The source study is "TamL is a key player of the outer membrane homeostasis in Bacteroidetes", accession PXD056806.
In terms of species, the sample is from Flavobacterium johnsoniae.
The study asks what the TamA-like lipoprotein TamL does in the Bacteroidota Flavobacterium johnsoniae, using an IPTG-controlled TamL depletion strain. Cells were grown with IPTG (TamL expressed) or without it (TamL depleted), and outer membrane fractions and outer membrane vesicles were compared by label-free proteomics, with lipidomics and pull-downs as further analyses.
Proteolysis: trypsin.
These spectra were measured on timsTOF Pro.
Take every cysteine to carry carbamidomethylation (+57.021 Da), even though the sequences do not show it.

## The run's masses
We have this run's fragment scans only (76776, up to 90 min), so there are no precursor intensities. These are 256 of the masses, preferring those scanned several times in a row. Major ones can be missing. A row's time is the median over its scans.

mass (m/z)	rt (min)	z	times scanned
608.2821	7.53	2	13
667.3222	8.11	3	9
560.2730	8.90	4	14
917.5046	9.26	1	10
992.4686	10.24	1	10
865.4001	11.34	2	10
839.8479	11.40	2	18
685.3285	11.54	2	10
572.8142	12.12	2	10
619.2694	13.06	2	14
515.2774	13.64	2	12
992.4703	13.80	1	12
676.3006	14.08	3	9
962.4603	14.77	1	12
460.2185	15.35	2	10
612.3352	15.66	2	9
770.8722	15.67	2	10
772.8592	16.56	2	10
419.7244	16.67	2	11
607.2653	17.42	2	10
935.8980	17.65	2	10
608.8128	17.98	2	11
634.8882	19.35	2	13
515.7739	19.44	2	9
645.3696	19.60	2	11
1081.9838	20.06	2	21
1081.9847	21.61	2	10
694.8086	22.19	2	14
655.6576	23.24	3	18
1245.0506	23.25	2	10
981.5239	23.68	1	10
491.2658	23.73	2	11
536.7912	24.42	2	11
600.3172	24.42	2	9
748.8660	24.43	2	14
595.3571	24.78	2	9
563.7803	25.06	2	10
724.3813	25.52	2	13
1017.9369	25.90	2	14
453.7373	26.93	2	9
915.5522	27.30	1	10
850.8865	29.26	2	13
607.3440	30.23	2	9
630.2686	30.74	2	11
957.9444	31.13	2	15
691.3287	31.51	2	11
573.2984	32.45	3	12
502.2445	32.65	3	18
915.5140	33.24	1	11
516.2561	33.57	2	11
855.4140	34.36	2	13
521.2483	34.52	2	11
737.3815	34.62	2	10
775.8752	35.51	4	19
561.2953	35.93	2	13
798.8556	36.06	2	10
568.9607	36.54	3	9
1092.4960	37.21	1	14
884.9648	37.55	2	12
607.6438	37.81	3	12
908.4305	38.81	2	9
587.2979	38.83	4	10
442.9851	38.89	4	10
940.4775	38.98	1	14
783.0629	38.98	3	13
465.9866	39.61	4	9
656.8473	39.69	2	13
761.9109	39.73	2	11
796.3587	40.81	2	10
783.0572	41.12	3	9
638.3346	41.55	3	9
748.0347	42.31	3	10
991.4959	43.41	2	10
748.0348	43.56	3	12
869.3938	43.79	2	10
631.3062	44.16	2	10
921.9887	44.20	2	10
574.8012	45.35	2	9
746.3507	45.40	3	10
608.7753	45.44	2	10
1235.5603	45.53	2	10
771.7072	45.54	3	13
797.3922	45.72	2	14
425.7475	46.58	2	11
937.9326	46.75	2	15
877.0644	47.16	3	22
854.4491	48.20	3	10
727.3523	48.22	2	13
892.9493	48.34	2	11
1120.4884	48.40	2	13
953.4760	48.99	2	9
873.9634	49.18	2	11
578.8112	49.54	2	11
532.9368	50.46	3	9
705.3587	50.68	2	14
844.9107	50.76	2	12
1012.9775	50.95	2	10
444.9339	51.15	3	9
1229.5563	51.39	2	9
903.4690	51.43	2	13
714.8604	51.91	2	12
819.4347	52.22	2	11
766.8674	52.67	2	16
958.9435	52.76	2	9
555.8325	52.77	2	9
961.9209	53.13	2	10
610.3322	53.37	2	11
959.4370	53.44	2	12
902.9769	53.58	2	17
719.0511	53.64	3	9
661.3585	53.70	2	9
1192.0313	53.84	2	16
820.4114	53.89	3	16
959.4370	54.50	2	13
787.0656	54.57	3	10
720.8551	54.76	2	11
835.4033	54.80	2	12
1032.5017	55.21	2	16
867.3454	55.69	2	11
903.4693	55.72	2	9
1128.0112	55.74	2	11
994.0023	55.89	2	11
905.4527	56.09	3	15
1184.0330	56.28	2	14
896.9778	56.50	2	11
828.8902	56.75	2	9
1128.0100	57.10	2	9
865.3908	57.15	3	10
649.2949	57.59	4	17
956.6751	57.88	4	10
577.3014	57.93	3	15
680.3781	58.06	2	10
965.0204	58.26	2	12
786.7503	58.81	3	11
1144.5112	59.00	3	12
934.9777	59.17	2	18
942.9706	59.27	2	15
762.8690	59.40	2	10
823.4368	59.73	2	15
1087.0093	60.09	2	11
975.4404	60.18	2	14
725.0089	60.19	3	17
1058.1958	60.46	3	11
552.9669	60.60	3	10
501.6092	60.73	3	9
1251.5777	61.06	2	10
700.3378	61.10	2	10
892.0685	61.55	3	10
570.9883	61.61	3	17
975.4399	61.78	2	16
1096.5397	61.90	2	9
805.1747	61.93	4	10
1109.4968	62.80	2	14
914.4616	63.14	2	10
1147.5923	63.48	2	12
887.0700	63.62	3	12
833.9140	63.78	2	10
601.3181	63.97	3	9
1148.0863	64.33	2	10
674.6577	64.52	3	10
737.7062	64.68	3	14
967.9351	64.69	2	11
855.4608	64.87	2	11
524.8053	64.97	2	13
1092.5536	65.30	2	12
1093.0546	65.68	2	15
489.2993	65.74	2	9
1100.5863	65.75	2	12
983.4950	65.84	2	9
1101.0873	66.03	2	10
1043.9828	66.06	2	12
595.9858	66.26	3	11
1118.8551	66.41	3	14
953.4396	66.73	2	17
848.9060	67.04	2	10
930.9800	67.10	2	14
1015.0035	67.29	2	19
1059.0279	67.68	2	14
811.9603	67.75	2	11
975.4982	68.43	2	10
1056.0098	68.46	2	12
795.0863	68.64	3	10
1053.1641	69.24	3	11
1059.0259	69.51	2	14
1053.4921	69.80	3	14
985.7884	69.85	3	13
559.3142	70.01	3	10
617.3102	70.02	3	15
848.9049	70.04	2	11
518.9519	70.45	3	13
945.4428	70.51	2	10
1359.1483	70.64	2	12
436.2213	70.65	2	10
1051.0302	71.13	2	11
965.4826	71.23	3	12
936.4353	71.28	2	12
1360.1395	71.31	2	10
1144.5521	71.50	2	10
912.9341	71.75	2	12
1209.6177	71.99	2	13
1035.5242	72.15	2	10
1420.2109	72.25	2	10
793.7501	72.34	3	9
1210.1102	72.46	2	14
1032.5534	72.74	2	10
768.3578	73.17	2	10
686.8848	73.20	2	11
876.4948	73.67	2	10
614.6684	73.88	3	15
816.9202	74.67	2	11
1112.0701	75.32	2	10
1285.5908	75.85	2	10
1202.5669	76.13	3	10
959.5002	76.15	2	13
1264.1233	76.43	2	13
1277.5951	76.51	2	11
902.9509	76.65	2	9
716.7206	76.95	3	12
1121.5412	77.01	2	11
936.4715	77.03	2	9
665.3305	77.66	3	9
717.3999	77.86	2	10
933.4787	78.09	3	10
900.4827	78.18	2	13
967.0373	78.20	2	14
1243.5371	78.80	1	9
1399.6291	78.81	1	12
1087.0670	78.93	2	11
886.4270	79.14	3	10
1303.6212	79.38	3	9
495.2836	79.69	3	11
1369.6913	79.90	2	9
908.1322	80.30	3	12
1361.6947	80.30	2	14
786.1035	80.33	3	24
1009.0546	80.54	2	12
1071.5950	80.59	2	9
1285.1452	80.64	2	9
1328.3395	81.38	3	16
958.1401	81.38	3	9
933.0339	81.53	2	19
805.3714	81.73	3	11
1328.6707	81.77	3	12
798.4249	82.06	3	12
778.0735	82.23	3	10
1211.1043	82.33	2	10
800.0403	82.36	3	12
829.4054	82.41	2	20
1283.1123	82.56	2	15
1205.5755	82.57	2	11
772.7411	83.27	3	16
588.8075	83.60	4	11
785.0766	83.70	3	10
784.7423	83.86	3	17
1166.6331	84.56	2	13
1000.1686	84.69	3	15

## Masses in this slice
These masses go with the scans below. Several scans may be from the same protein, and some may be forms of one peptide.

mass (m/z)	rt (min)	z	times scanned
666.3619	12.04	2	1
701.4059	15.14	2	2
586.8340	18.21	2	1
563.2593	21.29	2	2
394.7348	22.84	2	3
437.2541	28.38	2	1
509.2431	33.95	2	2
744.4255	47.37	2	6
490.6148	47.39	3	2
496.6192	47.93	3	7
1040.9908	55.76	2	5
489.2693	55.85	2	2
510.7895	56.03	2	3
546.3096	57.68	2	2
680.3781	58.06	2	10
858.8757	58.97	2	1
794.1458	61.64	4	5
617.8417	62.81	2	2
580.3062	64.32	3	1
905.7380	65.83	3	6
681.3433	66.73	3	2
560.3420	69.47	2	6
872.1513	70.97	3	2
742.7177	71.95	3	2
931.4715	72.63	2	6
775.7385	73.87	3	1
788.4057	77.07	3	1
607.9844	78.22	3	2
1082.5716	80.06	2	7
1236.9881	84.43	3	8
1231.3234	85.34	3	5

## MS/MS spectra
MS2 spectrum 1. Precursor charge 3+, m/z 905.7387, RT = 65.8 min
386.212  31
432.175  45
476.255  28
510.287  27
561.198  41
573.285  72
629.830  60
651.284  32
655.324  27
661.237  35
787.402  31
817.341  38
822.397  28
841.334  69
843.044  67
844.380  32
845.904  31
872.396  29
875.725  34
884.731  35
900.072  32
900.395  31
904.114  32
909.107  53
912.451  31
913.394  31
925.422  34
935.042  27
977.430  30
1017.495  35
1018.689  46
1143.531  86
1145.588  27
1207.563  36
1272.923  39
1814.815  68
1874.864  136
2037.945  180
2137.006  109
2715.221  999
Top hit: TSNEM(+15.99)VYGEDWEIKNGTPYFYR 0.90
Annotation:
386.212  31 n/a
432.175  45 b4
476.255  28 n/a
510.287  27 n/a
561.198  41 b5-18
573.285  72 y9^2+
629.830  60 y10^2+
651.284  32 n/a
655.324  27 n/a
661.237  35 b6-17
787.402  31 y12^2+
817.341  38 n/a
822.397  28 n/a
841.334  69 b7
843.044  67 y20^3+
844.380  32 n/a
845.904  31 n/a
872.396  29 n/a
875.725  34 n/a
884.731  35 n/a
900.072  32 precursor-17^3+
900.395  31 n/a
904.114  32 n/a
909.107  53 n/a
912.451  31 n/a
913.394  31 n/a
925.422  34 n/a
935.042  27 n/a
977.430  30 b17-17^2+
1017.495  35 y8
1018.689  46 n/a
1143.531  86 n/a
1145.588  27 y9
1207.563  36 n/a
1272.923  39 n/a
1814.815  68 n/a
1874.864  136 y15
2037.945  180 y16
2137.006  109 y17
2715.221  999 precursor

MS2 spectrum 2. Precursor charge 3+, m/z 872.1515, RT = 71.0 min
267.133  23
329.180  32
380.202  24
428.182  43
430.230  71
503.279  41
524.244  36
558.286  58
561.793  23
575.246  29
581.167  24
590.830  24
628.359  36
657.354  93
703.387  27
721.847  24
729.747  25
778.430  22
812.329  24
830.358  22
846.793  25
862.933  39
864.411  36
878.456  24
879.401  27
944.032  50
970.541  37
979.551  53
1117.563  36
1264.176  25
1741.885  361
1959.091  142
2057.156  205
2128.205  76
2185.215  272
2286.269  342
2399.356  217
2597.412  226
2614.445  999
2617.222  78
Top hit: TNLTGAVASIDVAKTIGSRPLTDVSK 0.90
Annotation:
267.133  23 n/a
329.180  32 b3
380.202  24 n/a
428.182  43 n/a
430.230  71 b4
503.279  41 n/a
524.244  36 n/a
558.286  58 b6
561.793  23 n/a
575.246  29 n/a
581.167  24 n/a
590.830  24 n/a
628.359  36 y12-18^2+
657.354  93 b7
703.387  27 n/a
721.847  24 n/a
729.747  25 n/a
778.430  22 b16^2+
812.329  24 n/a
830.358  22 n/a
846.793  25 n/a
862.933  39 n/a
864.411  36 n/a
878.456  24 n/a
879.401  27 n/a
944.032  50 y18^2+
970.541  37 y19-18^2+
979.551  53 y19^2+
1117.563  36 n/a
1264.176  25 n/a
1741.885  361 n/a
1959.091  142 n/a
2057.156  205 y20
2128.205  76 y21
2185.215  272 y22
2286.269  342 y23
2399.356  217 y24
2597.412  226 n/a
2614.445  999 precursor
2617.222  78 n/a

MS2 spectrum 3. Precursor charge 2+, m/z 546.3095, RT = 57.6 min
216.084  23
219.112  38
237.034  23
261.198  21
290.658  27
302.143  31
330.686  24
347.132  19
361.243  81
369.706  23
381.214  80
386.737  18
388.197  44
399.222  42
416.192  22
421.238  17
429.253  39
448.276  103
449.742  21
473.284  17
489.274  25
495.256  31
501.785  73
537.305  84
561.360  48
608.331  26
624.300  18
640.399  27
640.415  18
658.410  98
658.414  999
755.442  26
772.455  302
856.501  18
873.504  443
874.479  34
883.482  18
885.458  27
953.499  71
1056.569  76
Top hit: AFTNPISTLK 0.99
Annotation:
216.084  23 n/a
219.112  38 b2
237.034  23 n/a
261.198  21 n/a
290.658  27 n/a
302.143  31 n/a
330.686  24 n/a
347.132  19 n/a
361.243  81 y3
369.706  23 n/a
381.214  80 n/a
386.737  18 n/a
388.197  44 n/a
399.222  42 internal-PIST
416.192  22 b4-18
421.238  17 n/a
429.253  39 n/a
448.276  103 y4
449.742  21 n/a
473.284  17 n/a
489.274  25 n/a
495.256  31 n/a
501.785  73 y9-18^2+
537.305  84 precursor-18^2+
561.360  48 y5
608.331  26 n/a
624.300  18 n/a
640.399  27 y6-18
640.415  18 n/a
658.410  98 n/a
658.414  999 y6
755.442  26 n/a
772.455  302 y7
856.501  18 n/a
873.504  443 y8
874.479  34 n/a
883.482  18 n/a
885.458  27 n/a
953.499  71 n/a
1056.569  76 n/a

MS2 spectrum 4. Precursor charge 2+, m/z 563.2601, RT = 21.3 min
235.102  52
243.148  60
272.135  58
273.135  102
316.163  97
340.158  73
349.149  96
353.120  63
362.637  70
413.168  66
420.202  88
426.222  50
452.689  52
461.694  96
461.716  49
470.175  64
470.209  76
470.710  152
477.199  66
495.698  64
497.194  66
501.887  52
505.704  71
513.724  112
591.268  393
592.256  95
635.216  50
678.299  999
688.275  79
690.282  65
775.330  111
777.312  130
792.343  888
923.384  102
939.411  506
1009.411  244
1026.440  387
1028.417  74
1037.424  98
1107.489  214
Top hit: VSFNSGNMNR 0.99
Annotation:
235.102  52 n/a
243.148  60 n/a
272.135  58 y2-17
273.135  102 n/a
316.163  97 b3-18
340.158  73 n/a
349.149  96 internal-SFN
353.120  63 n/a
362.637  70 n/a
413.168  66 n/a
420.202  88 y3
426.222  50 n/a
452.689  52 n/a
461.694  96 y8-17^2+
461.716  49 n/a
470.175  64 n/a
470.209  76 y8^2+
470.710  152 n/a
477.199  66 n/a
495.698  64 n/a
497.194  66 n/a
501.887  52 n/a
505.704  71 n/a
513.724  112 y9^2+
591.268  393 y5
592.256  95 n/a
635.216  50 n/a
678.299  999 y6
688.275  79 n/a
690.282  65 n/a
775.330  111 n/a
777.312  130 n/a
792.343  888 y7
923.384  102 n/a
939.411  506 y8
1009.411  244 y9-17
1026.440  387 y9
1028.417  74 n/a
1037.424  98 n/a
1107.489  214 n/a

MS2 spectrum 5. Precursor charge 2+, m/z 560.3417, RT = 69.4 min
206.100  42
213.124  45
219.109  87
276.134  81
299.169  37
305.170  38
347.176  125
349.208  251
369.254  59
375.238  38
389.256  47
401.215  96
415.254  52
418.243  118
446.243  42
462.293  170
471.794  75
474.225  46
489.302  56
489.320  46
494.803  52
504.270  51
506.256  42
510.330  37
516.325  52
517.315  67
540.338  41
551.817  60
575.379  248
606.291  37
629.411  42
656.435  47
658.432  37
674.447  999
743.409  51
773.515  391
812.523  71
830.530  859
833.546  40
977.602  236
Top hit: AAFGVVLITTK 0.99
Annotation:
206.100  42 n/a
213.124  45 n/a
219.109  87 n/a
276.134  81 internal-AFG
299.169  37 n/a
305.170  38 n/a
347.176  125 b4
349.208  251 y3
369.254  59 n/a
375.238  38 n/a
389.256  47 n/a
401.215  96 n/a
415.254  52 n/a
418.243  118 a5
446.243  42 b5
462.293  170 y4
471.794  75 n/a
474.225  46 n/a
489.302  56 y9^2+
489.320  46 n/a
494.803  52 n/a
504.270  51 n/a
506.256  42 n/a
510.330  37 n/a
516.325  52 n/a
517.315  67 n/a
540.338  41 n/a
551.817  60 n/a
575.379  248 y5
606.291  37 n/a
629.411  42 n/a
656.435  47 y6-18
658.432  37 n/a
674.447  999 y6
743.409  51 n/a
773.515  391 y7
812.523  71 y8-18
830.530  859 y8
833.546  40 n/a
977.602  236 y9

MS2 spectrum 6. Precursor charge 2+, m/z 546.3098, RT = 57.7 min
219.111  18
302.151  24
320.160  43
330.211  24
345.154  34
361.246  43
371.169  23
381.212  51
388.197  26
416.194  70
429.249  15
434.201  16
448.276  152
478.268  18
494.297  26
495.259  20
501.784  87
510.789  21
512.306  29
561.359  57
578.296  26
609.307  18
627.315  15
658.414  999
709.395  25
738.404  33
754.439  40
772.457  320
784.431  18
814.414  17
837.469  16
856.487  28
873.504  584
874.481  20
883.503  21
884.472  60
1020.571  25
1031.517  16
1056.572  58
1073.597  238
Same precursor as scan 3 and at about the same time. Recurring here: that scan's b2, y3, y4, y5, y6, y7 and y8.
Top hit: AFTNPISTLK 0.99
Annotation:
219.111  18 b2
302.151  24 b3-18
320.160  43 b3
330.211  24 n/a
345.154  34 n/a
361.246  43 y3
371.169  23 n/a
381.212  51 n/a
388.197  26 n/a
416.194  70 b4-18
429.249  15 n/a
434.201  16 b4
448.276  152 y4
478.268  18 n/a
494.297  26 n/a
495.259  20 n/a
501.784  87 y9-18^2+
510.789  21 y9^2+
512.306  29 internal-PISTL
561.359  57 y5
578.296  26 n/a
609.307  18 n/a
627.315  15 b6-17
658.414  999 y6
709.395  25 n/a
738.404  33 n/a
754.439  40 y7-18
772.457  320 y7
784.431  18 n/a
814.414  17 b8-18
837.469  16 n/a
856.487  28 n/a
873.504  584 y8
874.481  20 n/a
883.503  21 n/a
884.472  60 n/a
1020.571  25 y9
1031.517  16 n/a
1056.572  58 n/a
1073.597  238 n/a

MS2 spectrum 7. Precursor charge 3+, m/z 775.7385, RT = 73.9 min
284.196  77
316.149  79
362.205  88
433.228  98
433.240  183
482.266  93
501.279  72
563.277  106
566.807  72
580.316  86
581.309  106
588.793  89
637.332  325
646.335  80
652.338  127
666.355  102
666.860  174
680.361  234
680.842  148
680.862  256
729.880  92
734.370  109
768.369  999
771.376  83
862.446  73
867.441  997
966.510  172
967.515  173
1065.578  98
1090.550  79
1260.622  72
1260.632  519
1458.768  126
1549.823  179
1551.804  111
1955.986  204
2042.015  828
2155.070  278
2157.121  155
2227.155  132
Top hit: VALSESTSKLDEVVVMGFASQK 0.90
Annotation:
284.196  77 b3
316.149  79 n/a
362.205  88 y3
433.228  98 n/a
433.240  183 y4
482.266  93 b5-18
501.279  72 n/a
563.277  106 y5-17
566.807  72 n/a
580.316  86 y5
581.309  106 n/a
588.793  89 n/a
637.332  325 y6
646.335  80 n/a
652.338  127 n/a
666.355  102 n/a
666.860  174 n/a
680.361  234 b13^2+
680.842  148 n/a
680.862  256 b13^2+ M+1
729.880  92 b14^2+
734.370  109 n/a
768.369  999 y7
771.376  83 n/a
862.446  73 n/a
867.441  997 y8
966.510  172 y9
967.515  173 y9 M+1
1065.578  98 y10
1090.550  79 n/a
1260.622  72 n/a
1260.632  519 b12
1458.768  126 b14
1549.823  179 n/a
1551.804  111 n/a
1955.986  204 n/a
2042.015  828 y19
2155.070  278 y20
2157.121  155 n/a
2227.155  132 n/a

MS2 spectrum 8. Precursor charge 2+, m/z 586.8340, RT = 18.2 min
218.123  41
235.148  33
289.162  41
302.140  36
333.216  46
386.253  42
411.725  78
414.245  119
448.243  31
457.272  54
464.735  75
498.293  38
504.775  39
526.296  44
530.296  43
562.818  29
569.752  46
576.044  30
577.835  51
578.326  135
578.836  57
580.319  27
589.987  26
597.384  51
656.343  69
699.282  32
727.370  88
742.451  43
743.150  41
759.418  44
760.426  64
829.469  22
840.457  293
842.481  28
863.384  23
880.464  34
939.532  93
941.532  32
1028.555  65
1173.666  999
Top hit: IGSRPLTDVSK 0.99
Annotation:
218.123  41 n/a
235.148  33 n/a
289.162  41 n/a
302.140  36 n/a
333.216  46 y3
386.253  42 a4
411.725  78 b8-18^2+
414.245  119 b4
448.243  31 y4
457.272  54 n/a
464.735  75 n/a
498.293  38 n/a
504.775  39 b10-18^2+
526.296  44 n/a
530.296  43 y10^2+
562.818  29 n/a
569.752  46 n/a
576.044  30 n/a
577.835  51 precursor-18^2+
578.326  135 precursor-17^2+
578.836  57 n/a
580.319  27 n/a
589.987  26 n/a
597.384  51 n/a
656.343  69 n/a
699.282  32 n/a
727.370  88 n/a
742.451  43 n/a
743.150  41 n/a
759.418  44 y7
760.426  64 n/a
829.469  22 n/a
840.457  293 b8
842.481  28 n/a
863.384  23 n/a
880.464  34 n/a
939.532  93 b9
941.532  32 n/a
1028.555  65 n/a
1173.666  999 n/a

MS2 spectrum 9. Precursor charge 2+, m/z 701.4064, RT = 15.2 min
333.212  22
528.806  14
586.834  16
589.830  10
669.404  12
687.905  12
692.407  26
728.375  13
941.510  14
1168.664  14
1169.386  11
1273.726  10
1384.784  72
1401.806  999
Top hit: KTIGSRPLTDVSK 0.90
Annotation:
333.212  22 y3
528.806  14 n/a
586.834  16 y11^2+
589.830  10 n/a
669.404  12 n/a
687.905  12 n/a
692.407  26 precursor-18^2+
728.375  13 n/a
941.510  14 n/a
1168.664  14 b11
1169.386  11 n/a
1273.726  10 y12
1384.784  72 n/a
1401.806  999 precursor

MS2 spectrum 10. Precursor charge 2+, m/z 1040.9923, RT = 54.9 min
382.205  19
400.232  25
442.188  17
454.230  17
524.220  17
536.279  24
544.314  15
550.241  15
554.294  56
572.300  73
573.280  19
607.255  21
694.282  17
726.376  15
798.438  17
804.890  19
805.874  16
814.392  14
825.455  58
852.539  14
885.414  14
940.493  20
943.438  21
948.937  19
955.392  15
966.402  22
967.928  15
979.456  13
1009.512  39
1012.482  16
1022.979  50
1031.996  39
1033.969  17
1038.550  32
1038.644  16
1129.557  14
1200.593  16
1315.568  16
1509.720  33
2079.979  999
Top hit: ALQGTTPGVNVSFN(+0.98)SGNM(+15.99)NR 0.45 / ALQGTTPGVN(+0.98)VSFNSGNM(+15.99)NR 0.20 / ALQGTTPGVNVSFNSGNM(+15.99)NR picked at isotope +1 0.10
Annotation (top candidate):
382.205  19 n/a
400.232  25 n/a
442.188  17 n/a
454.230  17 b5-17
524.220  17 n/a
536.279  24 n/a
544.314  15 n/a
550.241  15 y4
554.294  56 b6-18
572.300  73 b6
573.280  19 n/a
607.255  21 y5
694.282  17 y6
726.376  15 b8
798.438  17 n/a
804.890  19 n/a
805.874  16 y15^2+
814.392  14 n/a
825.455  58 b9
852.539  14 n/a
885.414  14 n/a
940.493  20 n/a
943.438  21 n/a
948.937  19 y18^2+
955.392  15 n/a
966.402  22 n/a
967.928  15 n/a
979.456  13 n/a
1009.512  39 n/a
1012.482  16 n/a
1022.979  50 n/a
1031.996  39 precursor-18^2+
1033.969  17 n/a
1038.550  32 b11
1038.644  16 n/a
1129.557  14 n/a
1200.593  16 n/a
1315.568  16 n/a
1509.720  33 n/a
2079.979  999 n/a

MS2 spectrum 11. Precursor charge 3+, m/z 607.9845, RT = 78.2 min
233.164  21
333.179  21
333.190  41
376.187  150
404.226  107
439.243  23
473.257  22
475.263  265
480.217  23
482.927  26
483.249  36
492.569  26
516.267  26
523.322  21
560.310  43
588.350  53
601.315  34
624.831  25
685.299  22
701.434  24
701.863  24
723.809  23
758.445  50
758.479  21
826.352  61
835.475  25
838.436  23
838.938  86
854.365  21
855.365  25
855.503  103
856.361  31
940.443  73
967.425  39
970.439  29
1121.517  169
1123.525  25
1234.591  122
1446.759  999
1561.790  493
Top hit: FLDPTEEIPGLIAAGTR + a sodium ion in place of a proton (+21.982 Da) (site open) 0.90
Annotation:
233.164  21 a2
333.179  21 n/a
333.190  41 y3
376.187  150 b3
404.226  107 y4
439.243  23 n/a
473.257  22 n/a
475.263  265 y5
480.217  23 n/a
482.927  26 y14^3+
483.249  36 n/a
492.569  26 n/a
516.267  26 n/a
523.322  21 internal-PGLIAA
560.310  43 y11^2+
588.350  53 y6
601.315  34 n/a
624.831  25 y12^2+
685.299  22 n/a
701.434  24 y7
701.863  24 n/a
723.809  23 n/a
758.445  50 y8
758.479  21 n/a
826.352  61 n/a
835.475  25 n/a
838.436  23 n/a
838.938  86 n/a
854.365  21 b7
855.365  25 n/a
855.503  103 y9
856.361  31 n/a
940.443  73 n/a
967.425  39 b8
970.439  29 n/a
1121.517  169 b10
1123.525  25 n/a
1234.591  122 b11
1446.759  999 y14
1561.790  493 y15

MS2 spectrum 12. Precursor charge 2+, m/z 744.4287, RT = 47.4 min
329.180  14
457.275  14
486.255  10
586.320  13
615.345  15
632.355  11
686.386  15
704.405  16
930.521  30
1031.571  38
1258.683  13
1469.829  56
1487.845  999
Top hit: KTNLTGAVASIDVAK 0.90
Annotation:
329.180  14 n/a
457.275  14 b4
486.255  10 n/a
586.320  13 b12^2+
615.345  15 b6
632.355  11 y6
686.386  15 b7
704.405  16 n/a
930.521  30 y10
1031.571  38 y11
1258.683  13 y13
1469.829  56 n/a
1487.845  999 precursor

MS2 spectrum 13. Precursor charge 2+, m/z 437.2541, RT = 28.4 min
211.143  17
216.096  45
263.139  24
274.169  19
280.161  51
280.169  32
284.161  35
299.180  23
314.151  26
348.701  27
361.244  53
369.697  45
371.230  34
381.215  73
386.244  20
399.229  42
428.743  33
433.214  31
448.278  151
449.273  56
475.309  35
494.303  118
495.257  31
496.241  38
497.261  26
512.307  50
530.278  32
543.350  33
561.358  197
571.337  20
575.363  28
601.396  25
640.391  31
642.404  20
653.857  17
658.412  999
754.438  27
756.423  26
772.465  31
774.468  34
Compared with scan 3, this peptide measures about 218.11 Da lighter. The peaks in common include scan 3's y3, y4, y5, y6 and y7.
Top hit: TNPISTLK 0.99
Annotation:
211.143  17 internal-PI
216.096  45 b2
263.139  24 n/a
274.169  19 n/a
280.161  51 n/a
280.169  32 n/a
284.161  35 n/a
299.180  23 n/a
314.151  26 n/a
348.701  27 n/a
361.244  53 y3
369.697  45 n/a
371.230  34 n/a
381.215  73 n/a
386.244  20 n/a
399.229  42 n/a
428.743  33 precursor-17^2+
433.214  31 n/a
448.278  151 y4
449.273  56 n/a
475.309  35 n/a
494.303  118 n/a
495.257  31 b5-18
496.241  38 b5-17
497.261  26 n/a
512.307  50 internal-PISTL
530.278  32 n/a
543.350  33 y5-18
561.358  197 y5
571.337  20 n/a
575.363  28 n/a
601.396  25 n/a
640.391  31 y6-18
642.404  20 n/a
653.857  17 n/a
658.412  999 y6
754.438  27 y7-18
756.423  26 n/a
772.465  31 y7
774.468  34 n/a

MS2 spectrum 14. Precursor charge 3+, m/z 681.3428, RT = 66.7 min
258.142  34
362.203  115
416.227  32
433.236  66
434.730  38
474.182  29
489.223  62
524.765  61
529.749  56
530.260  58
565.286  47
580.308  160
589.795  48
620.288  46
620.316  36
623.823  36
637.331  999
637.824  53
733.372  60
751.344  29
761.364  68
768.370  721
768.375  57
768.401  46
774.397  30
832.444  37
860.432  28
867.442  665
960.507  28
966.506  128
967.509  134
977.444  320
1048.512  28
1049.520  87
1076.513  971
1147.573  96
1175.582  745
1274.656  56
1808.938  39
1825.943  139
Compared with scan 7, the neutral mass is about 283.19 Da lighter. Shared peaks include that scan's y3, y4, y5, y6, y7, y8 and y9. Shifted by that mass: scan 7's b12 to 977.444 (b9 here), b14 to 1175.582 (b11 here).
Top hit: SESTSKLDEVVVMGFASQK 0.99
Annotation:
258.142  34 y2-17
362.203  115 y3
416.227  32 n/a
433.236  66 y4
434.730  38 n/a
474.182  29 b5-18
489.223  62 b9^2+
524.765  61 n/a
529.749  56 b10-18^2+
530.260  58 n/a
565.286  47 n/a
580.308  160 y5
589.795  48 n/a
620.288  46 b6
620.316  36 n/a
623.823  36 n/a
637.331  999 y6
637.824  53 b12^2+
733.372  60 b7
751.344  29 y7-17
761.364  68 n/a
768.370  721 y7
768.375  57 n/a
768.401  46 n/a
774.397  30 n/a
832.444  37 n/a
860.432  28 n/a
867.442  665 y8
960.507  28 n/a
966.506  128 y9
967.509  134 y9 M+1
977.444  320 b9
1048.512  28 a10
1049.520  87 n/a
1076.513  971 b10
1147.573  96 n/a
1175.582  745 b11
1274.656  56 b12
1808.938  39 n/a
1825.943  139 y17

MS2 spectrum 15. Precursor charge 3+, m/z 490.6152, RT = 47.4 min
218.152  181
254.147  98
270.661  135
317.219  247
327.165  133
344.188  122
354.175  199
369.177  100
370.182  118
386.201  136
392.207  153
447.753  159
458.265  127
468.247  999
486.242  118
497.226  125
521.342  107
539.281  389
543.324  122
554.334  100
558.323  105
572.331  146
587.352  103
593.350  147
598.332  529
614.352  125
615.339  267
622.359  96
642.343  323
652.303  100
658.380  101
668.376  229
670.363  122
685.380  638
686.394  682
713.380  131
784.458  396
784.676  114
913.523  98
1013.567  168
Top hit: KTNLTGAVAS(-18.01)IDVAK 0.50 / KTNLTGAVASID(-18.01)VAK 0.40
The peaks do not settle the modification site.
Annotation (top candidate):
218.152  181 y2
254.147  98 n/a
270.661  135 b5-18^2+
317.219  247 y3
327.165  133 b3-17
344.188  122 b3
354.175  199 n/a
369.177  100 internal-AS(-18.01)ID
370.182  118 n/a
386.201  136 internal-NLTG
392.207  153 n/a
447.753  159 y10-18^2+
458.265  127 n/a
468.247  999 n/a
486.242  118 n/a
497.226  125 n/a
521.342  107 n/a
539.281  389 n/a
543.324  122 n/a
554.334  100 n/a
558.323  105 b5
572.331  146 n/a
587.352  103 a6
593.350  147 n/a
598.332  529 n/a
614.352  125 y6
615.339  267 b6
622.359  96 n/a
642.343  323 n/a
652.303  100 n/a
658.380  101 n/a
668.376  229 b7-18
670.363  122 n/a
685.380  638 y7
686.394  682 b7
713.380  131 n/a
784.458  396 y8
784.676  114 n/a
913.523  98 n/a
1013.567  168 y11

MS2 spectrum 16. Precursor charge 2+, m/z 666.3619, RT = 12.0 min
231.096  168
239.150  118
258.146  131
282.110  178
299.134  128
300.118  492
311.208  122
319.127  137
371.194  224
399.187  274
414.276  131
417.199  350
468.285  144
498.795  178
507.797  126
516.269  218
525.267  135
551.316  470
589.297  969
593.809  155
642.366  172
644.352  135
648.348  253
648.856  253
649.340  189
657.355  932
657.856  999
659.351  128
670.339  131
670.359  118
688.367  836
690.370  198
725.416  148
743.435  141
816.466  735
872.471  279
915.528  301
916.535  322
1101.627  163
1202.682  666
Top hit: ETSVVKVEGQQK 0.99
Annotation:
231.096  168 b2
239.150  118 n/a
258.146  131 y2-17
282.110  178 n/a
299.134  128 n/a
300.118  492 b3-18
311.208  122 n/a
319.127  137 n/a
371.194  224 n/a
399.187  274 b4-18
414.276  131 n/a
417.199  350 b4
468.285  144 n/a
498.795  178 y9-18^2+
507.797  126 y9^2+
516.269  218 b5
525.267  135 n/a
551.316  470 y10^2+
589.297  969 y5
593.809  155 n/a
642.366  172 n/a
644.352  135 b6
648.348  253 n/a
648.856  253 n/a
649.340  189 n/a
657.355  932 precursor-18^2+
657.856  999 precursor-17^2+
659.351  128 n/a
670.339  131 n/a
670.359  118 y6-18
688.367  836 y6
690.370  198 n/a
725.416  148 b7-18
743.435  141 b7
816.466  735 y7
872.471  279 b8
915.528  301 y8
916.535  322 y8 M+1
1101.627  163 y10
1202.682  666 y11

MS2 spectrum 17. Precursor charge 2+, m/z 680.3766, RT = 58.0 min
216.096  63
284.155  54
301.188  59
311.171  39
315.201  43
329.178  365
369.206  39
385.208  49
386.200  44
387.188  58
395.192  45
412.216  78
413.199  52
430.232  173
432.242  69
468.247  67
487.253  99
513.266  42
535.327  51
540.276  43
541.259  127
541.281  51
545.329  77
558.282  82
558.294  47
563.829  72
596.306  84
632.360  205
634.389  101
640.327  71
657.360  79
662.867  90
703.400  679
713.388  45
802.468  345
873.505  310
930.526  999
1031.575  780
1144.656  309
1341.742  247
Compared with scan 12, this peptide measures about 128.10 Da lighter. Recurring here: that scan's y6, y10 and y11. Moved by the same mass: that scan's b4 to 329.178 (b3 here), b6 to 487.253 (b5 here), b7 to 558.294 (b6 here).
Top hit: TNLTGAVASIDVAK 0.99
Annotation:
216.096  63 b2
284.155  54 n/a
301.188  59 a3
311.171  39 b3-18
315.201  43 n/a
329.178  365 b3
369.206  39 n/a
385.208  49 n/a
386.200  44 internal-NLTG
387.188  58 internal-ASID
395.192  45 n/a
412.216  78 b4-18
413.199  52 b4-17
430.232  173 b4
432.242  69 y4
468.247  67 n/a
487.253  99 b5
513.266  42 n/a
535.327  51 n/a
540.276  43 b6-18
541.259  127 b6-17
541.281  51 n/a
545.329  77 y5
558.282  82 n/a
558.294  47 b6
563.829  72 y12-18^2+
596.306  84 n/a
632.360  205 y6
634.389  101 n/a
640.327  71 b7-17
657.360  79 b7
662.867  90 n/a
703.400  679 y7
713.388  45 n/a
802.468  345 y8
873.505  310 y9
930.526  999 y10
1031.575  780 y11
1144.656  309 y12
1341.742  247 n/a

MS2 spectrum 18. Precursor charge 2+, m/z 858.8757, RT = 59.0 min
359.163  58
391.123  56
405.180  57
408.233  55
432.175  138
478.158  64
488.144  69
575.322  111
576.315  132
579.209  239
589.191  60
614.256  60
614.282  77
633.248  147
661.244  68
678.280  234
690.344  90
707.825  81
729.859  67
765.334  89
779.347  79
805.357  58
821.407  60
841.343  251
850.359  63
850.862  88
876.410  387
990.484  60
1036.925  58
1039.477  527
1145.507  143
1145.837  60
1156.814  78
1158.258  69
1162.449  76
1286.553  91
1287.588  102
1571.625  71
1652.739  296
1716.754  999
Compared with scan 1, the neutral mass is about 998.46 Da lighter. Recurring here: that scan's b4 and b7. Moved by the same mass: that scan's y15 to 876.410 (y7 here), y16 to 1039.477 (y8 here).
Top hit: TSNEM(+15.99)VYGEDWEIK 0.99
Annotation:
359.163  58 n/a
391.123  56 n/a
405.180  57 n/a
408.233  55 n/a
432.175  138 b4
478.158  64 n/a
488.144  69 n/a
575.322  111 y4
576.315  132 n/a
579.209  239 b5
589.191  60 n/a
614.256  60 n/a
614.282  77 b6-64
633.248  147 n/a
661.244  68 b6-17
678.280  234 b6
690.344  90 y5
707.825  81 y11^2+
729.859  67 n/a
765.334  89 n/a
779.347  79 n/a
805.357  58 n/a
821.407  60 n/a
841.343  251 b7
850.359  63 precursor-17^2+
850.862  88 precursor-17^2+ M+1
876.410  387 y7
990.484  60 n/a
1036.925  58 n/a
1039.477  527 y8
1145.507  143 n/a
1145.837  60 n/a
1156.814  78 n/a
1158.258  69 n/a
1162.449  76 n/a
1286.553  91 n/a
1287.588  102 n/a
1571.625  71 n/a
1652.739  296 n/a
1716.754  999 precursor

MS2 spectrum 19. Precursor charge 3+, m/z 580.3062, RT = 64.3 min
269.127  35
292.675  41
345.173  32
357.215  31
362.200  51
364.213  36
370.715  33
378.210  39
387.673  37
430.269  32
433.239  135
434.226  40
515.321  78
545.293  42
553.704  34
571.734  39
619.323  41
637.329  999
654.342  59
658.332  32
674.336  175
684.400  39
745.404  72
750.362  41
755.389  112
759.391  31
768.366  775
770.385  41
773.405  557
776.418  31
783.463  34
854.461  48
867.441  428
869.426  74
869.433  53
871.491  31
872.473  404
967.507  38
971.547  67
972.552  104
Against scan 14, this peptide measures about 303.11 Da lighter. Shared peaks include scan 14's y3, y4, y6, y7 and y8. Moved by the same mass: scan 14's b7 to 430.269 (b4 here), b9 to 674.336 (b6 here), b10 to 773.405 (b7 here), b11 to 872.473 (b8 here), b12 to 971.547 (b9 here).
Top hit: TSKLDEVVVMGFASQK 0.99
Annotation:
269.127  35 n/a
292.675  41 n/a
345.173  32 y3-17
357.215  31 internal-KLD
362.200  51 y3
364.213  36 n/a
370.715  33 n/a
378.210  39 n/a
387.673  37 n/a
430.269  32 b4
433.239  135 y4
434.226  40 y8^2+
515.321  78 n/a
545.293  42 b5
553.704  34 n/a
571.734  39 n/a
619.323  41 y6-18
637.329  999 y6
654.342  59 n/a
658.332  32 n/a
674.336  175 b6
684.400  39 n/a
745.404  72 n/a
750.362  41 y7-18
755.389  112 b7-18
759.391  31 n/a
768.366  775 y7
770.385  41 n/a
773.405  557 b7
776.418  31 n/a
783.463  34 n/a
854.461  48 b8-18
867.441  428 y8
869.426  74 n/a
869.433  53 n/a
871.491  31 n/a
872.473  404 b8
967.507  38 n/a
971.547  67 b9
972.552  104 n/a

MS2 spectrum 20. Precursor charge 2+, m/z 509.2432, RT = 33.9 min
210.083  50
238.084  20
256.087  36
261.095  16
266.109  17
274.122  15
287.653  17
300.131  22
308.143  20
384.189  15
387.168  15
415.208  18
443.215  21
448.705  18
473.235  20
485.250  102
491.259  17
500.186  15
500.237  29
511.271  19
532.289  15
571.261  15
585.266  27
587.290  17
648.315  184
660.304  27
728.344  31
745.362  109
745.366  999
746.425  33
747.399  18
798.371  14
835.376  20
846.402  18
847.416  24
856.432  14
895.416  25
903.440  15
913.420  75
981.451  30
Top hit: NGTPYFYR 0.99
Annotation:
210.083  50 n/a
238.084  20 n/a
256.087  36 n/a
261.095  16 n/a
266.109  17 n/a
274.122  15 n/a
287.653  17 n/a
300.131  22 n/a
308.143  20 n/a
384.189  15 n/a
387.168  15 n/a
415.208  18 n/a
443.215  21 y7-18^2+
448.705  18 n/a
473.235  20 n/a
485.250  102 y3
491.259  17 n/a
500.186  15 n/a
500.237  29 precursor-18^2+
511.271  19 n/a
532.289  15 n/a
571.261  15 n/a
585.266  27 n/a
587.290  17 n/a
648.315  184 y4
660.304  27 n/a
728.344  31 y5-17
745.362  109 n/a
745.366  999 y5
746.425  33 n/a
747.399  18 n/a
798.371  14 n/a
835.376  20 n/a
846.402  18 y6
847.416  24 n/a
856.432  14 n/a
895.416  25 n/a
903.440  15 y7
913.420  75 n/a
981.451  30 n/a

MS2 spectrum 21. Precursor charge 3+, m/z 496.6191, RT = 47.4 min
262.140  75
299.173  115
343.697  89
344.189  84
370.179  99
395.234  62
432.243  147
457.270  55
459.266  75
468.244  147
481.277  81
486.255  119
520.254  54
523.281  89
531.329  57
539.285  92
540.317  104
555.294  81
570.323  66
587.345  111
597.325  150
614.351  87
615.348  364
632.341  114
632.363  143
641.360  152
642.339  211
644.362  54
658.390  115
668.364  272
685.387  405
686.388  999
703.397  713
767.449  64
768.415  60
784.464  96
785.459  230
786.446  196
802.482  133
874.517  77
The same neutral mass as scan 12, at another charge and at about the same time. Shared peaks include scan 12's b4, b6, b7 and y6.
Top hit: KTNLTGAVASIDVAK 0.99
Annotation:
262.140  75 n/a
299.173  115 b6-18^2+
343.697  89 b7^2+
344.189  84 b3
370.179  99 n/a
395.234  62 n/a
432.243  147 y4
457.270  55 b4
459.266  75 n/a
468.244  147 n/a
481.277  81 n/a
486.255  119 n/a
520.254  54 n/a
523.281  89 n/a
531.329  57 n/a
539.285  92 n/a
540.317  104 b5-18
555.294  81 n/a
570.323  66 n/a
587.345  111 n/a
597.325  150 b6-18
614.351  87 y6-18
615.348  364 b6
632.341  114 n/a
632.363  143 y6
641.360  152 n/a
642.339  211 n/a
644.362  54 n/a
658.390  115 a7
668.364  272 b7-18
685.387  405 y7-18
686.388  999 b7
703.397  713 y7
767.449  64 b8-18
768.415  60 b8-17
784.464  96 y8-18
785.459  230 b8
786.446  196 n/a
802.482  133 y8
874.517  77 n/a

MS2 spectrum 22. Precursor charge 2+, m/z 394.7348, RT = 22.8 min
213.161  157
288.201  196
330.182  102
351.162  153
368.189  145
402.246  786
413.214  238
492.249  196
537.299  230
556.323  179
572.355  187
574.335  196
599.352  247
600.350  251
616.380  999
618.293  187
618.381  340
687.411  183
Top hit: TATINIR 0.98
Annotation:
213.161  157 n/a
288.201  196 y2
330.182  102 n/a
351.162  153 n/a
368.189  145 n/a
402.246  786 y3
413.214  238 n/a
492.249  196 n/a
537.299  230 n/a
556.323  179 n/a
572.355  187 n/a
574.335  196 n/a
599.352  247 y5-17
600.350  251 n/a
616.380  999 y5
618.293  187 n/a
618.381  340 n/a
687.411  183 y6

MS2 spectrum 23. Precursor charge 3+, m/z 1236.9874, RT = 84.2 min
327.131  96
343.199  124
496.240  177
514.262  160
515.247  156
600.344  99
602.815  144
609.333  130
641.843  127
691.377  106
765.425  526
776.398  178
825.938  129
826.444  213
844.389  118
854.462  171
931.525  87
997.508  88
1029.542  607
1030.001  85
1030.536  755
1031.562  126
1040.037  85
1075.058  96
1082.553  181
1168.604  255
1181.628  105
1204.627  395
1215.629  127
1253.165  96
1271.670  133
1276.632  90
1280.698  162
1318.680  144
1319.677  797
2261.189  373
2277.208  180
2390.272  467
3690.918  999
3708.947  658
Top hit: GAGTINGSDAPLILVDGVPTDLSLINPNDIATM(+15.99)SVLK picked at isotope +1 0.60
Annotation:
327.131  96 internal-PND
343.199  124 internal-AGTI
496.240  177 n/a
514.262  160 b6
515.247  156 n/a
600.344  99 n/a
602.815  144 y11^2+
609.333  130 n/a
641.843  127 n/a
691.377  106 n/a
765.425  526 y7
776.398  178 n/a
825.938  129 n/a
826.444  213 n/a
844.389  118 b10
854.462  171 n/a
931.525  87 n/a
997.508  88 n/a
1029.542  607 y19^2+
1030.001  85 n/a
1030.536  755 n/a
1031.562  126 n/a
1040.037  85 n/a
1075.058  96 n/a
1082.553  181 n/a
1168.604  255 n/a
1181.628  105 n/a
1204.627  395 y11
1215.629  127 n/a
1253.165  96 n/a
1271.670  133 n/a
1276.632  90 n/a
1280.698  162 b14
1318.680  144 y12
1319.677  797 y12 M+1
2261.189  373 n/a
2277.208  180 b24
2390.272  467 b25
3690.918  999 n/a
3708.947  658 n/a

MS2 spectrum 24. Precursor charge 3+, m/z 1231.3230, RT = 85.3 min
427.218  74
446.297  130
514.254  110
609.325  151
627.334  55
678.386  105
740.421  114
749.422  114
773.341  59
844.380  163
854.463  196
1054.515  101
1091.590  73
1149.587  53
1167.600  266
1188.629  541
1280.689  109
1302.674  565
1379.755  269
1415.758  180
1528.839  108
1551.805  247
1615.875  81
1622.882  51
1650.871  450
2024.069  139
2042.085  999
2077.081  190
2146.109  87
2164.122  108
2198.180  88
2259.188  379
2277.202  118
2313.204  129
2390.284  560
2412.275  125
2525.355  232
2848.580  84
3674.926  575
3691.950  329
Top hit: GAGTINGSDAPLILVDGVPTDLSLINPNDIATMSVLK 0.99
Annotation:
427.218  74 internal-PTDL
446.297  130 y4
514.254  110 internal-PTDLS
609.325  151 n/a
627.334  55 internal-PTDLSL
678.386  105 y6
740.421  114 n/a
749.422  114 y7
773.341  59 b9
844.380  163 b10
854.463  196 n/a
1054.515  101 b12
1091.590  73 n/a
1149.587  53 b13-18
1167.600  266 b13
1188.629  541 y11
1280.689  109 b14
1302.674  565 y12
1379.755  269 b15
1415.758  180 y13
1528.839  108 y14
1551.805  247 b17
1615.875  81 y15
1622.882  51 a18
1650.871  450 b18
2024.069  139 y19-18
2042.085  999 y19
2077.081  190 b22
2146.109  87 b23-18
2164.122  108 b23
2198.180  88 y21
2259.188  379 b24-18
2277.202  118 b24
2313.204  129 y22
2390.284  560 b25
2412.275  125 y23
2525.355  232 y24
2848.580  84 y27
3674.926  575 n/a
3691.950  329 precursor

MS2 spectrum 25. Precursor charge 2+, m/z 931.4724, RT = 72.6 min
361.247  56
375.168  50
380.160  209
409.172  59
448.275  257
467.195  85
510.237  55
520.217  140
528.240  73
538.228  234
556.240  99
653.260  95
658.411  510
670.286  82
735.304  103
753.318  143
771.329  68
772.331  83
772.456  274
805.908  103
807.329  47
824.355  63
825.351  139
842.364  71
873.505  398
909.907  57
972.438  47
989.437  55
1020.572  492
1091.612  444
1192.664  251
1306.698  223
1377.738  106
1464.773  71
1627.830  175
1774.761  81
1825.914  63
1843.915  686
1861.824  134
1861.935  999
Compared with scan 6, the neutral mass is about 770.33 Da heavier. Shared peaks include scan 6's y3, y4, y6, y7, y8 and y9. Shifted by that mass: scan 6's b2 to 989.437 (b9 here).
Top hit: FSYSANTAFTNPISTLK 0.99
Annotation:
361.247  56 y3
375.168  50 n/a
380.160  209 b3-18
409.172  59 internal-SYSA
448.275  257 y4
467.195  85 b4-18
510.237  55 n/a
520.217  140 n/a
528.240  73 n/a
538.228  234 b5-18
556.240  99 b5
653.260  95 b6-17
658.411  510 y6
670.286  82 b6
735.304  103 n/a
753.318  143 b7-18
771.329  68 b7
772.331  83 n/a
772.456  274 y7
805.908  103 y15-17^2+
807.329  47 n/a
824.355  63 b8-18
825.351  139 b8-17
842.364  71 b8
873.505  398 y8
909.907  57 n/a
972.438  47 n/a
989.437  55 b9
1020.572  492 y9
1091.612  444 y10
1192.664  251 y11
1306.698  223 y12
1377.738  106 y13
1464.773  71 y14
1627.830  175 y15
1774.761  81 n/a
1825.914  63 n/a
1843.915  686 n/a
1861.824  134 n/a
1861.935  999 precursor

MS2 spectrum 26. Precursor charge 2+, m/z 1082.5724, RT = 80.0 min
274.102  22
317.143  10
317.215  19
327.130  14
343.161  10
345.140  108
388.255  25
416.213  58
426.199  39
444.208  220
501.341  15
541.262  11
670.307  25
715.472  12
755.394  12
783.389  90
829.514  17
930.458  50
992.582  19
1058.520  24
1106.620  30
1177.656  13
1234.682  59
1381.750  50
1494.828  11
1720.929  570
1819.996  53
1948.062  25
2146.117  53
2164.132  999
Top hit: TDGAVPEIFGANYNTLLAGIK 0.99
Annotation:
274.102  22 b3
317.143  10 n/a
317.215  19 y3
327.130  14 b4-18
343.161  10 internal-DGAV
345.140  108 b4
388.255  25 y4
416.213  58 a5
426.199  39 b5-18
444.208  220 b5
501.341  15 y5
541.262  11 b6
670.307  25 b7
715.472  12 y7
755.394  12 a8
783.389  90 b8
829.514  17 y8
930.458  50 b9
992.582  19 y9
1058.520  24 b11
1106.620  30 y10
1177.656  13 y11
1234.682  59 y12
1381.750  50 y13
1494.828  11 y14
1720.929  570 y16
1819.996  53 y17
1948.062  25 y19
2146.117  53 n/a
2164.132  999 precursor

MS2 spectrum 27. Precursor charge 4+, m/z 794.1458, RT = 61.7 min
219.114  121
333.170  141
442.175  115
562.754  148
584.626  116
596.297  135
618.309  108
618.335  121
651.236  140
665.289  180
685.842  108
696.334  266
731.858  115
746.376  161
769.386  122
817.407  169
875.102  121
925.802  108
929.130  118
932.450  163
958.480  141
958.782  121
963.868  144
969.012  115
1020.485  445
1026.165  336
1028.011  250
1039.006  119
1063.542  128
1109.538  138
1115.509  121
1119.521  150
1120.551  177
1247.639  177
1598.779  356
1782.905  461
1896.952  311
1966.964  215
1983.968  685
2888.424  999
Top hit: VWDANKELYASNALQTTHNLSAQGN(+0.98)LGEK 0.75
Annotation:
219.114  121 n/a
333.170  141 n/a
442.175  115 n/a
562.754  148 n/a
584.626  116 n/a
596.297  135 n/a
618.309  108 y6
618.335  121 n/a
651.236  140 n/a
665.289  180 n/a
685.842  108 n/a
696.334  266 b12^2+
731.858  115 b13^2+
746.376  161 y7
769.386  122 n/a
817.407  169 y8
875.102  121 n/a
925.802  108 n/a
929.130  118 n/a
932.450  163 n/a
958.480  141 n/a
958.782  121 n/a
963.868  144 n/a
969.012  115 n/a
1020.485  445 n/a
1026.165  336 n/a
1028.011  250 y20^2+
1039.006  119 n/a
1063.542  128 n/a
1109.538  138 y21^2+
1115.509  121 n/a
1119.521  150 n/a
1120.551  177 n/a
1247.639  177 n/a
1598.779  356 y15
1782.905  461 y17
1896.952  311 y18
1966.964  215 y19-17
1983.968  685 y19
2888.424  999 y27

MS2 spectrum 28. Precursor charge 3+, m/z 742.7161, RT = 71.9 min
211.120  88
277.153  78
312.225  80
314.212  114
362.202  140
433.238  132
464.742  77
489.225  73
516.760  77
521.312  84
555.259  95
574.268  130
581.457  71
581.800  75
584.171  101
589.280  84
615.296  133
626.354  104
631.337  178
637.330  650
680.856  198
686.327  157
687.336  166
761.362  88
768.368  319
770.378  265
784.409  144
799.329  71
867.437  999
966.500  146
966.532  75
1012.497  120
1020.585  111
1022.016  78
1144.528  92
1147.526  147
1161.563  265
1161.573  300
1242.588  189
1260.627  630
Against scan 7, this peptide measures about 99.07 Da lighter. Recurring here: that scan's y3, y4, y6, y7, y8 and y9. Moved by the same mass: that scan's b12 to 1161.563 (b11 here).
Top hit: ALSESTSKLDEVVVMGFASQK 0.90
Annotation:
211.120  88 n/a
277.153  78 n/a
312.225  80 n/a
314.212  114 n/a
362.202  140 y3
433.238  132 y4
464.742  77 n/a
489.225  73 n/a
516.760  77 b10^2+
521.312  84 n/a
555.259  95 n/a
574.268  130 n/a
581.457  71 n/a
581.800  75 n/a
584.171  101 n/a
589.280  84 b6
615.296  133 n/a
626.354  104 n/a
631.337  178 n/a
637.330  650 y6
680.856  198 n/a
686.327  157 n/a
687.336  166 n/a
761.362  88 n/a
768.368  319 y7
770.378  265 n/a
784.409  144 n/a
799.329  71 n/a
867.437  999 y8
966.500  146 y9
966.532  75 n/a
1012.497  120 y19-18^2+
1020.585  111 n/a
1022.016  78 n/a
1144.528  92 b11-17
1147.526  147 n/a
1161.563  265 b11
1161.573  300 n/a
1242.588  189 n/a
1260.627  630 b12

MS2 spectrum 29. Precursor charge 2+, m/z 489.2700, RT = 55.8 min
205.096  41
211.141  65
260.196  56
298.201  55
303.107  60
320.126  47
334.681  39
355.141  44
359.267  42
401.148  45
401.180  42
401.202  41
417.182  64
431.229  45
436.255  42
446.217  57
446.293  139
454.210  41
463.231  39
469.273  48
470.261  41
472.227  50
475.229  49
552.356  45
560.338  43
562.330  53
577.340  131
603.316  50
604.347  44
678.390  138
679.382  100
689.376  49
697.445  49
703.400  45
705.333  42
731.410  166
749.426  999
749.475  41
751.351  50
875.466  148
Compared with scan 24, this peptide measures about 2714.42 Da lighter. The peaks in common include scan 24's y4, y6 and y7.
Top hit: DIATMSVLK 0.99
Annotation:
205.096  41 n/a
211.141  65 n/a
260.196  56 y2
298.201  55 n/a
303.107  60 n/a
320.126  47 internal-TMS
334.681  39 n/a
355.141  44 n/a
359.267  42 y3
401.148  45 n/a
401.180  42 n/a
401.202  41 b4
417.182  64 n/a
431.229  45 n/a
436.255  42 n/a
446.217  57 n/a
446.293  139 y4
454.210  41 n/a
463.231  39 n/a
469.273  48 n/a
470.261  41 n/a
472.227  50 n/a
475.229  49 n/a
552.356  45 n/a
560.338  43 n/a
562.330  53 n/a
577.340  131 y5
603.316  50 n/a
604.347  44 n/a
678.390  138 y6
679.382  100 n/a
689.376  49 n/a
697.445  49 n/a
703.400  45 n/a
705.333  42 n/a
731.410  166 y7-18
749.426  999 y7
749.475  41 n/a
751.351  50 n/a
875.466  148 n/a

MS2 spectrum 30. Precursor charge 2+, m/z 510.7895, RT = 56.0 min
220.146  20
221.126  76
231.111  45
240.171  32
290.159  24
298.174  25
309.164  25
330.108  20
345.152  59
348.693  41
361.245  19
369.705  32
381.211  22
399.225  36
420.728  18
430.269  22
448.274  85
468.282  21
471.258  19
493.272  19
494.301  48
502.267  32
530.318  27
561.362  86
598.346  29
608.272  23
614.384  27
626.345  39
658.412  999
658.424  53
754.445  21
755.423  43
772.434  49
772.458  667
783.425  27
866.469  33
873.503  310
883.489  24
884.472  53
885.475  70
Against scan 3, this peptide measures about 71.04 Da lighter. The peaks in common include scan 3's y3, y4, y5, y6, y7 and y8.
Top hit: FTNPISTLK 0.99
Annotation:
220.146  20 n/a
221.126  76 a2
231.111  45 b2-18
240.171  32 n/a
290.159  24 n/a
298.174  25 internal-PIS
309.164  25 n/a
330.108  20 n/a
345.152  59 b3-18
348.693  41 n/a
361.245  19 y3
369.705  32 n/a
381.211  22 n/a
399.225  36 internal-PIST
420.728  18 n/a
430.269  22 y4-18
448.274  85 y4
468.282  21 n/a
471.258  19 n/a
493.272  19 n/a
494.301  48 n/a
502.267  32 n/a
530.318  27 n/a
561.362  86 y5
598.346  29 n/a
608.272  23 n/a
614.384  27 n/a
626.345  39 n/a
658.412  999 y6
658.424  53 n/a
754.445  21 y7-18
755.423  43 y7-17
772.434  49 n/a
772.458  667 y7
783.425  27 n/a
866.469  33 n/a
873.503  310 y8
883.489  24 n/a
884.472  53 n/a
885.475  70 n/a

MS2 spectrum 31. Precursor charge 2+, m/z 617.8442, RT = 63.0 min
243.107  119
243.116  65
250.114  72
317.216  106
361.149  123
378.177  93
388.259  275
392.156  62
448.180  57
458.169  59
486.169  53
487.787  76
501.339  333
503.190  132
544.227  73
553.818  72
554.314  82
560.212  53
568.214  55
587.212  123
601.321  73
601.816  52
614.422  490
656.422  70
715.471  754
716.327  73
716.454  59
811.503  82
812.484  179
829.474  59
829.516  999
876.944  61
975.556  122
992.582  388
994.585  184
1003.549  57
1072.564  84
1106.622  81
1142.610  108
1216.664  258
Relative to scan 26, this peptide measures about 929.46 Da lighter. The peaks in common include scan 26's y3, y4, y5, y7, y8, y9 and y10.
Top hit: GANYNTLLAGIK 0.99
Annotation:
243.107  119 b3
243.116  65 n/a
250.114  72 n/a
317.216  106 y3
361.149  123 n/a
378.177  93 n/a
388.259  275 y4
392.156  62 internal-NYN
448.180  57 n/a
458.169  59 n/a
486.169  53 n/a
487.787  76 y9-18^2+
501.339  333 y5
503.190  132 b5-17
544.227  73 n/a
553.818  72 y10^2+
554.314  82 n/a
560.212  53 n/a
568.214  55 n/a
587.212  123 n/a
601.321  73 n/a
601.816  52 n/a
614.422  490 y6
656.422  70 n/a
715.471  754 y7
716.327  73 b7-18
716.454  59 n/a
811.503  82 y8-18
812.484  179 y8-17
829.474  59 n/a
829.516  999 y8
876.944  61 n/a
975.556  122 y9-17
992.582  388 y9
994.585  184 n/a
1003.549  57 n/a
1072.564  84 n/a
1106.622  81 y10
1142.610  108 n/a
1216.664  258 n/a

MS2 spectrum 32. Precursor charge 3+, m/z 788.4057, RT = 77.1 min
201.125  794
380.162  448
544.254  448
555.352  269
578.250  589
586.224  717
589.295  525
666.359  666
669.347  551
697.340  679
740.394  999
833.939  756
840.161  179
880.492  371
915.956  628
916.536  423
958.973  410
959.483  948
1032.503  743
Top hit: SLVFSYMGFETSVVKVEGQQK 0.90
Annotation:
201.125  794 b2
380.162  448 n/a
544.254  448 n/a
555.352  269 n/a
578.250  589 n/a
586.224  717 n/a
589.295  525 y5
666.359  666 y12^2+
669.347  551 n/a
697.340  679 n/a
740.394  999 n/a
833.939  756 y15^2+
840.161  179 n/a
880.492  371 n/a
915.956  628 n/a
916.536  423 n/a
958.973  410 y17^2+
959.483  948 n/a
1032.503  743 b9

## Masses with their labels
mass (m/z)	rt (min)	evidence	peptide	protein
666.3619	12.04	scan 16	ETSVVKVEGQQK	SusC-like TonB-dependent receptor (A5FAF5)
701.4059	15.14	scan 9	KTIGSRPLTDVSK	SusC-like TonB-dependent receptor (A5FAF5)
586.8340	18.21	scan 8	IGSRPLTDVSK	SusC-like TonB-dependent receptor (A5FAF5)
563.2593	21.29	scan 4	VSFNSGNMNR	SusC-like TonB-dependent receptor (A5FAF5)
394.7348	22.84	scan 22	TATINIR	SusC-like TonB-dependent receptor (A5FAF5)
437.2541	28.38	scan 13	TNPISTLK	SusC-like TonB-dependent receptor (A5FAF5)
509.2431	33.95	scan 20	NGTPYFYR	SusC-like TonB-dependent receptor (A5FAF5)
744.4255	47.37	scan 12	KTNLTGAVASIDVAK	SusC-like TonB-dependent receptor (A5FAF5)
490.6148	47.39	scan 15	KTNLTGAVAS(-18.01)IDVAK (site uncertain)	SusC-like TonB-dependent receptor (A5FAF5)
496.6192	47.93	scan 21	KTNLTGAVASIDVAK	SusC-like TonB-dependent receptor (A5FAF5)
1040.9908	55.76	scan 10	ALQGTTPGVNVSFN(+0.98)SGNM(+15.99)NR (only a guess)	SusC-like TonB-dependent receptor (A5FAF5), if the peptide is right
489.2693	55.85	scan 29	DIATMSVLK	SusC-like TonB-dependent receptor (A5FAF5)
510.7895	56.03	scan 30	FTNPISTLK	SusC-like TonB-dependent receptor (A5FAF5)
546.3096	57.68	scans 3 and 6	AFTNPISTLK	SusC-like TonB-dependent receptor (A5FAF5)
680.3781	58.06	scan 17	TNLTGAVASIDVAK	SusC-like TonB-dependent receptor (A5FAF5)
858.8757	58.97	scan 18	TSNEM(+15.99)VYGEDWEIK	SusC-like TonB-dependent receptor (A5FAF5)
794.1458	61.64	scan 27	VWDANKELYASNALQTTHNLSAQGN(+0.98)LGEK (uncertain)	SusC-like TonB-dependent receptor (A5FAF5), if the peptide is right
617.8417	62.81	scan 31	GANYNTLLAGIK	SusC-like TonB-dependent receptor (A5FAF5)
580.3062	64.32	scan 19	TSKLDEVVVMGFASQK	SusC-like TonB-dependent receptor (A5FAF5)
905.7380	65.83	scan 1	TSNEM(+15.99)VYGEDWEIKNGTPYFYR	SusC-like TonB-dependent receptor (A5FAF5)
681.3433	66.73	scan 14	SESTSKLDEVVVMGFASQK	SusC-like TonB-dependent receptor (A5FAF5)
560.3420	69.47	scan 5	AAFGVVLITTK	SusC-like TonB-dependent receptor (A5FAF5)
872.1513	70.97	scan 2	TNLTGAVASIDVAKTIGSRPLTDVSK	SusC-like TonB-dependent receptor (A5FAF5)
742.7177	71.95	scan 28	ALSESTSKLDEVVVMGFASQK	SusC-like TonB-dependent receptor (A5FAF5)
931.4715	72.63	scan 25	FSYSANTAFTNPISTLK	SusC-like TonB-dependent receptor (A5FAF5)
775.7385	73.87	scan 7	VALSESTSKLDEVVVMGFASQK	SusC-like TonB-dependent receptor (A5FAF5)
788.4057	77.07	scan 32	SLVFSYMGFETSVVKVEGQQK	SusC-like TonB-dependent receptor (A5FAF5)
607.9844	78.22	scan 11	FLDPTEEIPGLIAAGTR, carrying a sodium ion in place of a proton (+21.982 Da) at an undetermined site	SusC-like TonB-dependent receptor (A5FAF5)
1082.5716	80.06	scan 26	TDGAVPEIFGANYNTLLAGIK	SusC-like TonB-dependent receptor (A5FAF5)
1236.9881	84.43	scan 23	GAGTINGSDAPLILVDGVPTDLSLINPNDIATM(+15.99)SVLK picked at isotope +1 (uncertain)	SusC-like TonB-dependent receptor (A5FAF5), if the peptide is right
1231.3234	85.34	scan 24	GAGTINGSDAPLILVDGVPTDLSLINPNDIATMSVLK	SusC-like TonB-dependent receptor (A5FAF5)

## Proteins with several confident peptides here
- Scans 1, 2, 3, 4, 5, 6, 7, 8, 9, 11, 12, 13, 14, 15, 16, 17, 18, 19, 20, 21, 22, 24, 25, 26, 28, 29, 30, 31 and 32: 26 peptides of SusC-like TonB-dependent receptor (Fjoh_4814, A5FAF5). These scans cover residues 68-88, 91-139, 150-203, 215-225, 236-290 and 301-322 of its 1095 residues. Scans 10, 23 and 27 may belong here too.